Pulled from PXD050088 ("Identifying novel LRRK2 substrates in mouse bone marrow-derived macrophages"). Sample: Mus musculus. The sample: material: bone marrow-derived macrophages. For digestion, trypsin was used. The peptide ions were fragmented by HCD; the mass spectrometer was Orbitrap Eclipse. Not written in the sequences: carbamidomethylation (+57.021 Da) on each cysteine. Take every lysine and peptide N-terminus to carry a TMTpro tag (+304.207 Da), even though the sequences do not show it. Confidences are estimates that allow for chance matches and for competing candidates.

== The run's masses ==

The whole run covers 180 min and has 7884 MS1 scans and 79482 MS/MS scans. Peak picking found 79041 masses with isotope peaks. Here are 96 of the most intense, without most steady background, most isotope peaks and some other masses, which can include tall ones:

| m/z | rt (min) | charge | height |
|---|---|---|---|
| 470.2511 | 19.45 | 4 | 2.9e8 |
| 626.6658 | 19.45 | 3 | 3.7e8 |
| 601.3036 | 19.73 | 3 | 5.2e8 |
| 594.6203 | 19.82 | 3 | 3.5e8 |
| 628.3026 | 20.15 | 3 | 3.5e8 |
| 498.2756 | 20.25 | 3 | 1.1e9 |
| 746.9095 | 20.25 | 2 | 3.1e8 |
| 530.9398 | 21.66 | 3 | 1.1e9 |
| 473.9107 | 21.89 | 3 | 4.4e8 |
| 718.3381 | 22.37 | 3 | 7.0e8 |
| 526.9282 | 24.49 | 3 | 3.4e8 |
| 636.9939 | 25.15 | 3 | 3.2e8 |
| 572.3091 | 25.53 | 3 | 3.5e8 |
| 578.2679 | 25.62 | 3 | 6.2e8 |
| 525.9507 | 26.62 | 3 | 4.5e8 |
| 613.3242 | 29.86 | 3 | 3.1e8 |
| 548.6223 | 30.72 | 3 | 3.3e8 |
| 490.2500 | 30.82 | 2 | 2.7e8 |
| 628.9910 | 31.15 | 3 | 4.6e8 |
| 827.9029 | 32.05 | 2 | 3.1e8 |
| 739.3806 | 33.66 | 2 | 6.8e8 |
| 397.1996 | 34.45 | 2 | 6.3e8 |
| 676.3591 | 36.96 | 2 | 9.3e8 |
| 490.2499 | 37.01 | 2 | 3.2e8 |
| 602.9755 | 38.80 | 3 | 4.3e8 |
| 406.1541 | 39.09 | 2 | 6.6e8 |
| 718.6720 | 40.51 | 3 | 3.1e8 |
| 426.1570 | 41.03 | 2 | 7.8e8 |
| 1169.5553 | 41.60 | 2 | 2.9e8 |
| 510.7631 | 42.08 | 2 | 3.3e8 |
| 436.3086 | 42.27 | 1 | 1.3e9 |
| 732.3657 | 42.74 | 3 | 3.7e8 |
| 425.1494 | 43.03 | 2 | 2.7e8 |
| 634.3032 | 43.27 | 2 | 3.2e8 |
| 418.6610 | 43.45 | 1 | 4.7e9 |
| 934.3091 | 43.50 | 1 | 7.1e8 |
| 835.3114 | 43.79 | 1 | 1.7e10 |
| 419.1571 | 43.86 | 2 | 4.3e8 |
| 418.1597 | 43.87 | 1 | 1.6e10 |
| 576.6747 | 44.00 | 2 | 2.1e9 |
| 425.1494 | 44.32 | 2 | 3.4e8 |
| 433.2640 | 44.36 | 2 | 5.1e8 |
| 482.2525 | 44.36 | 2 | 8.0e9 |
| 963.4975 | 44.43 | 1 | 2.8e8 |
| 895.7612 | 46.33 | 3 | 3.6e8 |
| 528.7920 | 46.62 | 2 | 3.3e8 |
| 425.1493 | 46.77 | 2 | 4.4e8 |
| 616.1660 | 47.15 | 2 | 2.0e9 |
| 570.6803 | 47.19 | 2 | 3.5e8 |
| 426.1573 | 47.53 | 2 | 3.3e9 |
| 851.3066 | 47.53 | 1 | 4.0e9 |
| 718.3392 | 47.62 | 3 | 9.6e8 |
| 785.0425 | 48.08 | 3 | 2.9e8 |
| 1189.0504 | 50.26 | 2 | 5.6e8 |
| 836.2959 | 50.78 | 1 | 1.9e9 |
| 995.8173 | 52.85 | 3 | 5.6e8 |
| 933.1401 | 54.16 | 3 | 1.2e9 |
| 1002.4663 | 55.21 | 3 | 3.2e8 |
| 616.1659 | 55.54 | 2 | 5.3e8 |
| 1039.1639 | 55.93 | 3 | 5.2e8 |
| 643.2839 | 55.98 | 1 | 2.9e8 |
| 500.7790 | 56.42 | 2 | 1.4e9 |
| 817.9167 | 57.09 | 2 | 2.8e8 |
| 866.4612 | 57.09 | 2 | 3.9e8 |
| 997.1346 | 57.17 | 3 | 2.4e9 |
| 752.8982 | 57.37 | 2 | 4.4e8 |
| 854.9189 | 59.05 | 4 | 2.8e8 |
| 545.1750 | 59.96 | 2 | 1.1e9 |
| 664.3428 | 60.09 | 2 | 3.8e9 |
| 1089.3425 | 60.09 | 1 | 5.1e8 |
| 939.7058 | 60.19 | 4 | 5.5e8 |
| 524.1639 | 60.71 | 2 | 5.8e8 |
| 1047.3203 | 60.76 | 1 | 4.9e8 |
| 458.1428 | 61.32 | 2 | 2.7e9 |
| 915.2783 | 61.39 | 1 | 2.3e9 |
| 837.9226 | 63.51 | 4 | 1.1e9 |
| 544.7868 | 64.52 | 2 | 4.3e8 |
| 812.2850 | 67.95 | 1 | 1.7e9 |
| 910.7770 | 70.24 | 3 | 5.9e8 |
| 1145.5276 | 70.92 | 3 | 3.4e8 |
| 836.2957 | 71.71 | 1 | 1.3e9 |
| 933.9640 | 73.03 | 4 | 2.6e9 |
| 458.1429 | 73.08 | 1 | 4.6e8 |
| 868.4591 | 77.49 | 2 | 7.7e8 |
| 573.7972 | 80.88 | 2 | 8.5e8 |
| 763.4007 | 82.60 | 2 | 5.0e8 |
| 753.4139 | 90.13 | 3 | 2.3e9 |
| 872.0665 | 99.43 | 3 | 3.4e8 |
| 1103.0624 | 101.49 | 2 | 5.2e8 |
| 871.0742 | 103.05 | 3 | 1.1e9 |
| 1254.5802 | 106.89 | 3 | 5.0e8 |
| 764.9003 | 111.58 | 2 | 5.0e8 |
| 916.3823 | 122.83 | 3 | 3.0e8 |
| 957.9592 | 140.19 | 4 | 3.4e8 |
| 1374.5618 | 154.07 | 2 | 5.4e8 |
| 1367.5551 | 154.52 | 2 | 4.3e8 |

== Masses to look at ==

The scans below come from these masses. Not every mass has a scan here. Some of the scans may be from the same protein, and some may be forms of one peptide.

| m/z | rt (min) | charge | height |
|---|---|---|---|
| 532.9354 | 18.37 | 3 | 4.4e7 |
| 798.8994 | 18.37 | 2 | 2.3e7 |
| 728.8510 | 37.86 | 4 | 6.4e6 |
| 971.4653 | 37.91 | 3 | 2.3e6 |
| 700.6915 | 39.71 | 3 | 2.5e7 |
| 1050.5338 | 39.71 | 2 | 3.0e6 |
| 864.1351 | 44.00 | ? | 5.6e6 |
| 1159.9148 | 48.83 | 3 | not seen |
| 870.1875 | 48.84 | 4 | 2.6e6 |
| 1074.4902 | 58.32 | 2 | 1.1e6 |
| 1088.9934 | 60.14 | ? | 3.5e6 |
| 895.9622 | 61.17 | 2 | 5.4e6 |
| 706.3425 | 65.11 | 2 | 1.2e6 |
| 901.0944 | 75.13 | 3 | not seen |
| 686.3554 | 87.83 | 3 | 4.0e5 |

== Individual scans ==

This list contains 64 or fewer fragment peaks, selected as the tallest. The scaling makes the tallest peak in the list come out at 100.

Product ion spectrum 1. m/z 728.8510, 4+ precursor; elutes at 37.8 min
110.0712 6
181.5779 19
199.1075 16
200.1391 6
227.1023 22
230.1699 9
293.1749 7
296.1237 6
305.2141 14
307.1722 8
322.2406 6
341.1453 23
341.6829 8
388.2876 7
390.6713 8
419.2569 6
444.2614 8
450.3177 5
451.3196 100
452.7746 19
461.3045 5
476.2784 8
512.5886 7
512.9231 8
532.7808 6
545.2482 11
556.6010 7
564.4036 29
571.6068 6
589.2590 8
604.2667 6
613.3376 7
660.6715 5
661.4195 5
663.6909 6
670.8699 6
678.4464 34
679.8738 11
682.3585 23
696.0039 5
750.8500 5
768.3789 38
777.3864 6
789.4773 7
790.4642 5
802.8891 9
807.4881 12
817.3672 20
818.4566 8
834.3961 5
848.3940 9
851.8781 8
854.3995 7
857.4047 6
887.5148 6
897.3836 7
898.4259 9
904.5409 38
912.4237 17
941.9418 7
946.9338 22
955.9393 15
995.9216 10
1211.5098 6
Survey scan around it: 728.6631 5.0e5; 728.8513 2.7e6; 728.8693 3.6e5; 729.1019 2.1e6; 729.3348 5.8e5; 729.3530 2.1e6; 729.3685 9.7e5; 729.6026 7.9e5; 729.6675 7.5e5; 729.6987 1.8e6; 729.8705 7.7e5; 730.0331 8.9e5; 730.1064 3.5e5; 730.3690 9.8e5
Sequences that fit:
* NGHS[+79.9663]PERPTASDCQSPENIK, probability 99%
Peak annotations: Imm-H = 110.0712; internal-PT = 199.1075; internal-PE = 227.1023; whole tag = 305.2141; b3²⁺ = 307.1722; internal-PEN = 341.1453; b4-H3PO4²⁺ = 341.6829; b4²⁺ = 390.6713; b1 = 419.2569; y5-NH3²⁺ = 444.2614; y1 = 451.3196; y5²⁺ = 452.7746; b2 = 476.2784; b7-H3PO4²⁺ = 532.7808; b12³⁺ = 545.2482; y2 = 564.4036; b3 = 613.3376; y3-NH3 = 661.4195; y3 = 678.4464; b4-H3PO4 = 682.3585; b11-H2O²⁺ = 750.8500; b12-H3PO4²⁺ = 768.3789; y4-H2O = 789.4773; y4-NH3 = 790.4642; y4 = 807.4881; b12²⁺ = 817.3672; b13-H3PO4²⁺ = 848.3940; y5-NH3 = 887.5148; b13²⁺ = 897.3836; y5 = 904.5409; b14-H3PO4²⁺ = 912.4237; b15-H3PO4²⁺ = 955.9393; b15-H2O²⁺ = 995.9216

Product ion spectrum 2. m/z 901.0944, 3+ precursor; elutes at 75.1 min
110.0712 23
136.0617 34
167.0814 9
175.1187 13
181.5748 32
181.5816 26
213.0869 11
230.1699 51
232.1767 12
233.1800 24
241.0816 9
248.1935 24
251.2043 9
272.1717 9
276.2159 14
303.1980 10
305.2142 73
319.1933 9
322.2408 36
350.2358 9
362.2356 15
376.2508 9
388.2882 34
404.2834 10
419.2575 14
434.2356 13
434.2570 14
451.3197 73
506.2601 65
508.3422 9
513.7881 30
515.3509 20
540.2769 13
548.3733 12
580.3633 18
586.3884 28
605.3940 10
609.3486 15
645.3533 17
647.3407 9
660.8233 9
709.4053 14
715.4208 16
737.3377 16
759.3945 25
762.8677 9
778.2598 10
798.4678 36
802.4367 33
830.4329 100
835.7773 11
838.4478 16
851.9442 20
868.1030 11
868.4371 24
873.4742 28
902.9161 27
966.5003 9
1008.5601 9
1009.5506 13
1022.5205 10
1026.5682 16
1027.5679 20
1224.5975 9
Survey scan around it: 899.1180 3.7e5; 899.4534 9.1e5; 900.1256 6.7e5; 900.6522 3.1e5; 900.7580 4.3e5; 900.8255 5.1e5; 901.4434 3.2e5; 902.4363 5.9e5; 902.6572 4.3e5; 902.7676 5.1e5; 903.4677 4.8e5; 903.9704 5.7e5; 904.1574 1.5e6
Sequences that fit:
* PLAPDPS[+79.9663]DDEHDPVDSISRPR picked at isotope +2, probability 90%
Peak annotations: Imm-H = 110.0712; y1 = 175.1187; y2 = 272.1717; whole tag = 305.2142; y9²⁺ = 513.7881; b2 = 515.3509; b3 = 586.3884; y6 = 715.4208; b5 = 798.4678; y9-H2O = 1008.5601; y9-NH3 = 1009.5506; y9 = 1026.5682; y9 isotope = 1027.5679

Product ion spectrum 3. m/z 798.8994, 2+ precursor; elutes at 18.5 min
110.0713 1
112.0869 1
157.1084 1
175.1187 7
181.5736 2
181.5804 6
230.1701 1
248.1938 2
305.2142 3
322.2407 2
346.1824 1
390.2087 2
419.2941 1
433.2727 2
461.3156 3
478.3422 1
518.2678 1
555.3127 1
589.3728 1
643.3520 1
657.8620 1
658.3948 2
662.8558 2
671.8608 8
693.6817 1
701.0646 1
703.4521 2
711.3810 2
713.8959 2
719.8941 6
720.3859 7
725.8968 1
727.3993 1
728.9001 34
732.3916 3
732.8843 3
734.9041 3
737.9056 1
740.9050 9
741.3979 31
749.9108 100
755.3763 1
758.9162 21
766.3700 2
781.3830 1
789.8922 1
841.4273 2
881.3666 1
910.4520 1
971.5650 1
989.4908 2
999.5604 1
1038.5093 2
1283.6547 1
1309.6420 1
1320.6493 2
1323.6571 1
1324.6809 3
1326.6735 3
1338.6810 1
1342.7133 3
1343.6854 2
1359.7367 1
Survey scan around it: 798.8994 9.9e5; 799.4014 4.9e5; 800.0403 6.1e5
Sequences that fit:
* RQS[+79.9663]SHVQSQR, probability 98%
Peak annotations: Imm-H = 110.0713; Imm-R-NH3 = 112.0869; y1-H2O = 157.1084; y1 = 175.1187; whole tag = 305.2142; y3 = 390.2087; b1 = 461.3156; y4 = 518.2678; b7-H3PO4²⁺ = 555.3127; b2 = 589.3728; b3-H3PO4 = 658.3948; b9-H3PO4²⁺ = 662.8558; prec-H3PO4²⁺ = 749.9108; prec-H2O²⁺ = 789.8922; y7 = 841.4273; y8-H3PO4 = 910.4520; y9-H3PO4 = 1038.5093

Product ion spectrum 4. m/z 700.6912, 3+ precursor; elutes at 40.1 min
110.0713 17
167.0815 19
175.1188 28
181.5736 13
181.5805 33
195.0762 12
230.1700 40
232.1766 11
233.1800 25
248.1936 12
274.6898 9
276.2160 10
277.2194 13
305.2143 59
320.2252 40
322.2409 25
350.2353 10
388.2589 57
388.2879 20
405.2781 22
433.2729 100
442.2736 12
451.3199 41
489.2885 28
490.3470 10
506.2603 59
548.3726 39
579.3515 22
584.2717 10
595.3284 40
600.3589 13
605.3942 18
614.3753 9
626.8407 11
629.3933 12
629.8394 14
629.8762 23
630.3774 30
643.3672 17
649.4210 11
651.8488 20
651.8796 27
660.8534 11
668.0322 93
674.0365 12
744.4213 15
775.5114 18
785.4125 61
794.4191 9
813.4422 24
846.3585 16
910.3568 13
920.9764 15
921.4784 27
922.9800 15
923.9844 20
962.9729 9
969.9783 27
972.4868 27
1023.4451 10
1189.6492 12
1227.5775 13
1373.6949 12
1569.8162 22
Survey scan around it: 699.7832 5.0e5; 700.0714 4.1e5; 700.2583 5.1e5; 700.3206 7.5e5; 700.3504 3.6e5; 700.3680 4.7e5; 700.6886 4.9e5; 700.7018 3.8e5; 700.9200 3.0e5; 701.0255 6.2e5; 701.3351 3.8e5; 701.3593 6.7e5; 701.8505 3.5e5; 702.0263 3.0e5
Sequences that fit:
* QPVDS[+79.9663]PDSDARPK, probability 99%
Peak annotations: y2²⁺ = 274.6898; whole tag = 305.2143; y4²⁺ = 388.2589; a1 = 405.2781; b1 = 433.2729; y1 = 451.3199; y6²⁺ = 489.2885; y2 = 548.3726; y8²⁺ = 595.3284; b3 = 629.3933; y9-H3PO4²⁺ = 629.8394; prec-H3PO4³⁺ = 668.0322; b4 = 744.4213; y4 = 775.5114; y12-H3PO4²⁺ = 785.4125; b5-H3PO4 = 813.4422; y8 = 1189.6492; b9-H3PO4 = 1227.5775; y10-H3PO4 = 1373.6949; y12-H3PO4 = 1569.8162

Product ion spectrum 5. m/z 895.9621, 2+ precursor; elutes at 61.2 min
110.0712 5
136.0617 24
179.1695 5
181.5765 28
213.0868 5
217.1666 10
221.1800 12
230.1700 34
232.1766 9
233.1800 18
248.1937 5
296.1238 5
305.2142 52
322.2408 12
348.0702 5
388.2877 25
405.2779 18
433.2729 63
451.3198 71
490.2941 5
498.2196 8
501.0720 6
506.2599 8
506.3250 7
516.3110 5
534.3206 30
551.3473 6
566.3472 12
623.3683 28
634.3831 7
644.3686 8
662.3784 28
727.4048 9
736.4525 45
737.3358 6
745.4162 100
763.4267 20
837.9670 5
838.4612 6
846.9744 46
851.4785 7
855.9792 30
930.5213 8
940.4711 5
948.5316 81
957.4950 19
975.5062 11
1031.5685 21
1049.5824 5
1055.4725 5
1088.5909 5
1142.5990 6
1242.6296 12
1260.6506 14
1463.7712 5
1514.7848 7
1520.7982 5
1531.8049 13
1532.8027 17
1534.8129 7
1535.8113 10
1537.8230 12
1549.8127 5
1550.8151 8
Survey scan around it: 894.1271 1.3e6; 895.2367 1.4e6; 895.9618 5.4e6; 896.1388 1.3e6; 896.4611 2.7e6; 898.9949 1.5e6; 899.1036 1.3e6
Sequences that fit:
* QTQT[+79.9663]PDLGDK, probability 99%
Peak annotations: internal-PD = 213.0868; whole tag = 305.2142; a1 = 405.2779; b1 = 433.2729; y1 = 451.3198; internal-PDLGD = 498.2196; a2 = 506.3250; b2-H2O = 516.3110; b2 = 534.3206; y2 = 566.3472; y3 = 623.3683; a3 = 634.3831; b3-H2O = 644.3686; b3 = 662.3784; y4 = 736.4525; b4-H3PO4 = 745.4162; prec-H3PO4²⁺ = 846.9744; y5 = 851.4785; y6-H2O = 930.5213; y6 = 948.5316; b6-H3PO4 = 957.4950; y7-H3PO4 = 1031.5685; b6 = 1055.4725; b9-H3PO4 = 1242.6296

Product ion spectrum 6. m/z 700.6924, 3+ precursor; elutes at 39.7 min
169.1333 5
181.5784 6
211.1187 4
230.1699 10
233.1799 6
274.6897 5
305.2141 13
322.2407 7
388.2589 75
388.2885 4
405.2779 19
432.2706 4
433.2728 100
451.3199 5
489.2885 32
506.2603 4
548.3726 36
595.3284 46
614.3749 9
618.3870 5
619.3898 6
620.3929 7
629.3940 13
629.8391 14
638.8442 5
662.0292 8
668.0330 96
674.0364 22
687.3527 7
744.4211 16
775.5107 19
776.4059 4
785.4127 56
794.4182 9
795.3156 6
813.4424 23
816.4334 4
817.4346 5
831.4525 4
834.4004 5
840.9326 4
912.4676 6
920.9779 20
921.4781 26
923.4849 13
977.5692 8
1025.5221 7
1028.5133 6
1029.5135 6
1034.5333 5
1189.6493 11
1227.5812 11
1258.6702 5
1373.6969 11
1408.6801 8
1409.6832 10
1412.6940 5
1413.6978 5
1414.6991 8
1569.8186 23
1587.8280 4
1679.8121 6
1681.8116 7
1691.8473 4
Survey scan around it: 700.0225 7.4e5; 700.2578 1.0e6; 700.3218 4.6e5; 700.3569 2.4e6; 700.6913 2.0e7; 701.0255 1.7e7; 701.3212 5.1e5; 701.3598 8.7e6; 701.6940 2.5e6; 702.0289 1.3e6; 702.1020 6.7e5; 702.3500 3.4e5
The same precursor as scan 4 and at about the same time. The peaks in common include scan 4's y1, y2, y2²⁺, y4, y4²⁺, y6²⁺, y8 and y8²⁺.
Sequences that fit:
* QPVDS[+79.9663]PDSDARPK, probability 99%
Peak annotations: y2²⁺ = 274.6897; whole tag = 305.2141; y4²⁺ = 388.2589; a1 = 405.2779; b1 = 433.2728; y1 = 451.3199; y6²⁺ = 489.2885; y2 = 548.3726; y8²⁺ = 595.3284; b3 = 629.3940; y9-H3PO4²⁺ = 629.8391; prec-H3PO4³⁺ = 668.0330; y10-H3PO4²⁺ = 687.3527; b4 = 744.4211; y4 = 775.5107; y12-H3PO4²⁺ = 785.4127; b5-H3PO4 = 813.4424; y12²⁺ = 834.4004; y6 = 977.5692; b7-H3PO4 = 1025.5221; y8 = 1189.6493; b9-H3PO4 = 1227.5812; y9-H3PO4 = 1258.6702; y10-H3PO4 = 1373.6969; y12-H3PO4 = 1569.8186

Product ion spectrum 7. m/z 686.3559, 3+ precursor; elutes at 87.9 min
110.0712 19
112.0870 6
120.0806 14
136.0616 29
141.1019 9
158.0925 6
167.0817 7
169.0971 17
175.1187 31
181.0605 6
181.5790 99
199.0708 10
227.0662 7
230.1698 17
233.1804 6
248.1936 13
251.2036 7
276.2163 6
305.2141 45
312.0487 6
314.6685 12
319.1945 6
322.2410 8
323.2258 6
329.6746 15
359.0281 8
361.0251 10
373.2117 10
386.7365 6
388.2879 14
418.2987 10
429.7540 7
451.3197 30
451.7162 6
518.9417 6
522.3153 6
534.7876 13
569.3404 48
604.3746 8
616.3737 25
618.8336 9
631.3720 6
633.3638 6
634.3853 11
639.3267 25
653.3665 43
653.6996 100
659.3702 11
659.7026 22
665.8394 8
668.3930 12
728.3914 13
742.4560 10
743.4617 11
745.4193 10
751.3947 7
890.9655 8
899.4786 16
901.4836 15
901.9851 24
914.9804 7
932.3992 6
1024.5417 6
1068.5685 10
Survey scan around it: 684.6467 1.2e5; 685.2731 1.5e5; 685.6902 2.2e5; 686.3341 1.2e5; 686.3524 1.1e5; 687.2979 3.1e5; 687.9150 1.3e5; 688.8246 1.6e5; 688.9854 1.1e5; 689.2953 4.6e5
Sequences that fit: no confident match

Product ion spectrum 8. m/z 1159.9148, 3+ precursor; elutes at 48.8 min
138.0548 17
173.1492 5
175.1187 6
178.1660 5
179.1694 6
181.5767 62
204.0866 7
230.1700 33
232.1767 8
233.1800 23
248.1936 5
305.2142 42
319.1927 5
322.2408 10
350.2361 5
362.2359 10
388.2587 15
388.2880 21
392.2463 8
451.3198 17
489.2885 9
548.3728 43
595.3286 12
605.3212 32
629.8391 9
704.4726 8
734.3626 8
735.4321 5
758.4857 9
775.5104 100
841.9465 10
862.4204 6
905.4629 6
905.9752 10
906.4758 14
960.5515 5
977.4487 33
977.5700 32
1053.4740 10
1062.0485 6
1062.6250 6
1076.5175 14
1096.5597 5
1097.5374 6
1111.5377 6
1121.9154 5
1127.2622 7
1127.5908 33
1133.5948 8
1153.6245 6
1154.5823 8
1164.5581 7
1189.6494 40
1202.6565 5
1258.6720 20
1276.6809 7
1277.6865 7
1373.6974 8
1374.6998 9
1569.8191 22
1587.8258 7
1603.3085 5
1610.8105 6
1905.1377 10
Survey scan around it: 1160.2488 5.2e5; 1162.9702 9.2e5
Compared with scan 6, this peptide measures about 1377.67 Da heavier. The peaks in common include that scan's y1, y2, y4, y4²⁺, y6, y6²⁺, y8 and y8²⁺.
Sequences that fit:
* GQDEQDVSSKQPVDS[+79.9663]PDSDARPK, probability 99%
Peak annotations: whole tag = 305.2142; b1 = 362.2359; y4²⁺ = 388.2587; y1 = 451.3198; y6²⁺ = 489.2885; y2 = 548.3728; y8²⁺ = 595.3286; b3 = 605.3212; y9-H3PO4²⁺ = 629.8391; y3 = 704.4726; b4 = 734.3626; internal-SSKQ = 735.4321; y4-NH3 = 758.4857; y4 = 775.5104; b10²⁺ = 841.9465; b5 = 862.4204; b11²⁺ = 905.9752; b11²⁺ isotope = 906.4758; y6-NH3 = 960.5515; b6 = 977.4487; y6 = 977.5700; b7 = 1076.5175; prec-H3PO4³⁺ = 1127.2622; y8 = 1189.6494; y9-H3PO4 = 1258.6720; y10-H3PO4 = 1373.6974; y10-H3PO4 isotope = 1374.6998; y12-H3PO4 = 1569.8191

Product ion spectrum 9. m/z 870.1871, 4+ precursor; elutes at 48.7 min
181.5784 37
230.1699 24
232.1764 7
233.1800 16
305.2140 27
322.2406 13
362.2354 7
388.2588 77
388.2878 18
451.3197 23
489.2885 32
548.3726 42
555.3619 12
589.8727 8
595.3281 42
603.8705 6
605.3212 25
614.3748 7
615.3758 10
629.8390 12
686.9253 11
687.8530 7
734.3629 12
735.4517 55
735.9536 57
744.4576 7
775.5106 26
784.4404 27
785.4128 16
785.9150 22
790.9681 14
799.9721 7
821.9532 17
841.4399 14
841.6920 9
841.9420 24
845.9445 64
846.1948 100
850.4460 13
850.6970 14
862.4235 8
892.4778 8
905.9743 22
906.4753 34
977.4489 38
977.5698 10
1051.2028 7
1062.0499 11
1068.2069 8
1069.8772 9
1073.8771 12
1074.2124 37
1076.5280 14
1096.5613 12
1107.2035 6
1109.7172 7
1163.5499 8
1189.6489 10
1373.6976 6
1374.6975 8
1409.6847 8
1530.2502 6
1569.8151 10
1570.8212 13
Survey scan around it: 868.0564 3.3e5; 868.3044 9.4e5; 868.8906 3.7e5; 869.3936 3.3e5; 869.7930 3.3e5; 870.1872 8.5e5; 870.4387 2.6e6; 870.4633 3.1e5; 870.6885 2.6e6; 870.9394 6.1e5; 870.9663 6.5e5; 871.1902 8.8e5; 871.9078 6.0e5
Same neutral mass as scan 8, at another charge and at about the same time. Shared peaks include scan 8's y1, y2, y4, y4²⁺, y6, y6²⁺, y8 and y8²⁺.
Sequences that fit:
* GQDEQDVSSKQPVDS[+79.9663]PDSDARPK, probability 99%
Peak annotations: whole tag = 305.2140; b1 = 362.2354; y4²⁺ = 388.2588; y1 = 451.3197; y6²⁺ = 489.2885; y2 = 548.3726; y8²⁺ = 595.3281; b3 = 605.3212; y9-H3PO4²⁺ = 629.8390; b4 = 734.3629; y4 = 775.5106; y12-H3PO4²⁺ = 785.4128; y12-H3PO4²⁺ isotope = 785.9150; b10²⁺ = 841.9420; b5 = 862.4235; b11²⁺ = 905.9743; b11²⁺ isotope = 906.4753; b6 = 977.4489; y6 = 977.5698; b8 = 1163.5499; y8 = 1189.6489; y10-H3PO4 = 1373.6976; y10-H3PO4 isotope = 1374.6975; y12-H3PO4 = 1569.8151; y12-H3PO4 isotope = 1570.8212

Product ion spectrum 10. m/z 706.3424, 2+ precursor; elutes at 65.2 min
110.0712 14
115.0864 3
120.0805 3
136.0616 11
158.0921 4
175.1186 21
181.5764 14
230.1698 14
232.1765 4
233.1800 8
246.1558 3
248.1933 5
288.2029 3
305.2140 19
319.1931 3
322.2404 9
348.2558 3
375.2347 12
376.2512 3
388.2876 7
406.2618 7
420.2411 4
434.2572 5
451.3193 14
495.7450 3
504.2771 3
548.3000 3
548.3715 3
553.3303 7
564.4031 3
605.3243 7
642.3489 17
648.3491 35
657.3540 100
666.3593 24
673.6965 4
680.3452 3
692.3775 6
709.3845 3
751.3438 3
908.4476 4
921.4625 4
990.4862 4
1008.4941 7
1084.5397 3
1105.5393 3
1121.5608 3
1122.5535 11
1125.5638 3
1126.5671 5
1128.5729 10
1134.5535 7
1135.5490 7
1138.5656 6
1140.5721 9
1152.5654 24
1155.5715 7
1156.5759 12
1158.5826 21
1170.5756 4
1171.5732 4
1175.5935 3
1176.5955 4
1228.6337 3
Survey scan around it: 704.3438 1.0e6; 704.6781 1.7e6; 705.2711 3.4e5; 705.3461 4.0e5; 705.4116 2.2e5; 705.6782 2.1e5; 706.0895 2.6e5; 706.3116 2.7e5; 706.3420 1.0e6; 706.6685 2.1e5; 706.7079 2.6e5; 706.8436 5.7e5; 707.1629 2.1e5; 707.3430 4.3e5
Sequences that fit:
* TFSS[+79.9663]TESLR, probability 65%
* TFS[+79.9663]STESLR, probability 35%
The fragments leave the site open.
Peak annotations, assuming the first: Imm-F = 120.0805; y1-NH3 = 158.0921; y1 = 175.1186; y2 = 288.2029; whole tag = 305.2140; y3 = 375.2347; b1 = 406.2618; y4 = 504.2771; b2 = 553.3303; y5 = 605.3243; prec-H3PO4²⁺ = 657.3540; b4-H3PO4 = 709.3845; y8-H3PO4 = 908.4476

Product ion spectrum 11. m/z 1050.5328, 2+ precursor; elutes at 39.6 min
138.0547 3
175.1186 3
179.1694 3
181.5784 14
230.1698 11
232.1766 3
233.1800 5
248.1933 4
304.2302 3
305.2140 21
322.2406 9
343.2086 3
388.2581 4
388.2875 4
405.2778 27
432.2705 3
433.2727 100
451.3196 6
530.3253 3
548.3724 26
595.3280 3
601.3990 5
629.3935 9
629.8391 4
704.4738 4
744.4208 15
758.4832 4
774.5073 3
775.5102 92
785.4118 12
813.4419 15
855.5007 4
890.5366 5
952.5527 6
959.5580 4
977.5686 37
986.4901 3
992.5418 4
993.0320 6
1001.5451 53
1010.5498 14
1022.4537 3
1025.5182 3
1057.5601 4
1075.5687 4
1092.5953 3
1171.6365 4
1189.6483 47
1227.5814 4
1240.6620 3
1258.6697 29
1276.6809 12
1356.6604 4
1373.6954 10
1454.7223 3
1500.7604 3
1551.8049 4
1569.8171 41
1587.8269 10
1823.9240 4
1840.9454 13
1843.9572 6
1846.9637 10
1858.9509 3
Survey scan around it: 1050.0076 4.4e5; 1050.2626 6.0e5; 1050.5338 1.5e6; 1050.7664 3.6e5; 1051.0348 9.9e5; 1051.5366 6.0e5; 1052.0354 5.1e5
Same neutral mass as scan 4, at another charge and at about the same time. The peaks in common include scan 4's b1, b3, b4, y1, y2, y4, y8 and y8²⁺.
Sequences that fit:
* QPVDS[+79.9663]PDSDARPK, probability 99%
Peak annotations: whole tag = 305.2140; a1 = 405.2778; b1 = 433.2727; y1 = 451.3196; b2 = 530.3253; y2 = 548.3724; y8²⁺ = 595.3280; a3 = 601.3990; b3 = 629.3935; y9-H3PO4²⁺ = 629.8391; y3 = 704.4738; b4 = 744.4208; y4-NH3 = 758.4832; y4 = 775.5102; y12-H3PO4²⁺ = 785.4118; b5-H3PO4 = 813.4419; y5 = 890.5366; y6-H2O = 959.5580; y6 = 977.5686; prec-H3PO4²⁺ = 1001.5451; b7-H3PO4 = 1025.5182; y7-NH3 = 1075.5687; y7 = 1092.5953; y8-H2O = 1171.6365; y8 = 1189.6483; b9-H3PO4 = 1227.5814; y9-H3PO4 = 1258.6697; y10-H3PO4 = 1373.6954; b11-H3PO4 = 1454.7223; y12-H3PO4 = 1569.8171

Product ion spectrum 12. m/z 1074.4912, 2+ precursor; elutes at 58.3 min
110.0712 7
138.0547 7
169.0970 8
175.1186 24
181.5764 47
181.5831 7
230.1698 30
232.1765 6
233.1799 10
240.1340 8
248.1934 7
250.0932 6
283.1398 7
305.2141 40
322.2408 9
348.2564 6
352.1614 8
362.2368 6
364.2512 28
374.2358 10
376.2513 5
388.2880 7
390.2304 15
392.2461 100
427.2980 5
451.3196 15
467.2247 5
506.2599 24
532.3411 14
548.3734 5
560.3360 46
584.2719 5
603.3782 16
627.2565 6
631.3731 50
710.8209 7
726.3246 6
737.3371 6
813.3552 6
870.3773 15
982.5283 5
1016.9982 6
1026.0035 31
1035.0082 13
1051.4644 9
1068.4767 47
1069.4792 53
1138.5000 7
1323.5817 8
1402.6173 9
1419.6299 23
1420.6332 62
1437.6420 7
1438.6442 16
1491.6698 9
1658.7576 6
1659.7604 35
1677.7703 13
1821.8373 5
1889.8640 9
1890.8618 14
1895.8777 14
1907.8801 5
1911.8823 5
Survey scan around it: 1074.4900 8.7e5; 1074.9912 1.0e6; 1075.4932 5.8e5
Sequences that fit:
* SPAAPGQS[+79.9663]PTGSVCYER, probability 99%
Peak annotations: y1 = 175.1186; internal-PAA = 240.1340; internal-PGQ = 283.1398; whole tag = 305.2141; a1 = 364.2512; b1 = 392.2461; y3 = 467.2247; a3 = 532.3411; b3 = 560.3360; a4 = 603.3782; y4 = 627.2565; b4 = 631.3731; y5 = 726.3246; y6 = 813.3552; y7 = 870.3773; b8-H3PO4 = 982.5283; y9 = 1068.4767; y9 isotope = 1069.4792; y13-H3PO4 = 1419.6299; y16-H3PO4 = 1658.7576

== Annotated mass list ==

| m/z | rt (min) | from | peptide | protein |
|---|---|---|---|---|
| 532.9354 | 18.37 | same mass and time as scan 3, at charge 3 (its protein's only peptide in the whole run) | RQS[+79.9663]SHVQSQR | Stom (rests on one peptide) |
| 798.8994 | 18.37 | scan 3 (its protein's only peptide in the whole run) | RQS[+79.9663]SHVQSQR | Stom (rests on one peptide) |
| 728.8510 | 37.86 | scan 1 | NGHS[+79.9663]PERPTASDCQSPENIK | Golga2 |
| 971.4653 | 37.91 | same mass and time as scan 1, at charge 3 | NGHS[+79.9663]PERPTASDCQSPENIK | Golga2 |
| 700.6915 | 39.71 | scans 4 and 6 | QPVDS[+79.9663]PDSDARPK | Rab44 |
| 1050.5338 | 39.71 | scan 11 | QPVDS[+79.9663]PDSDARPK | Rab44 |
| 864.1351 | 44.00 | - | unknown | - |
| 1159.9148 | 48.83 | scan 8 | GQDEQDVSSKQPVDS[+79.9663]PDSDARPK | Rab44 |
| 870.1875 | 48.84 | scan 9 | GQDEQDVSSKQPVDS[+79.9663]PDSDARPK | Rab44 |
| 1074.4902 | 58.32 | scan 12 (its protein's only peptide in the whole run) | SPAAPGQS[+79.9663]PTGSVCYER | Csde1 (rests on one peptide) |
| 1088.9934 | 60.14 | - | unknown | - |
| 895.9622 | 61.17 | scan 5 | QTQT[+79.9663]PDLGDK | Rab44 |
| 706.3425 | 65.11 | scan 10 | TFSS[+79.9663]TESLR (site uncertain) | Golga2 |
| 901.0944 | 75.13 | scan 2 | PLAPDPS[+79.9663]DDEHDPVDSISRPR picked at isotope +2 | Myo18a |
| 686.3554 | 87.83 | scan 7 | unknown | - |

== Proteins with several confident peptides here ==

- Scans 1 and 10: 2 peptides of Golgin A2 (Golga2, A0A6I8MX07). These scans cover residues 52-71 and 144-152 of its 1026 residues.
- Scans 4, 5, 6, 8, 9 and 11: 3 peptides of Ras-related protein Rab-44 (Rab44, Q8CB87). These scans cover residues 455-477 and 527-536 of its 973 residues.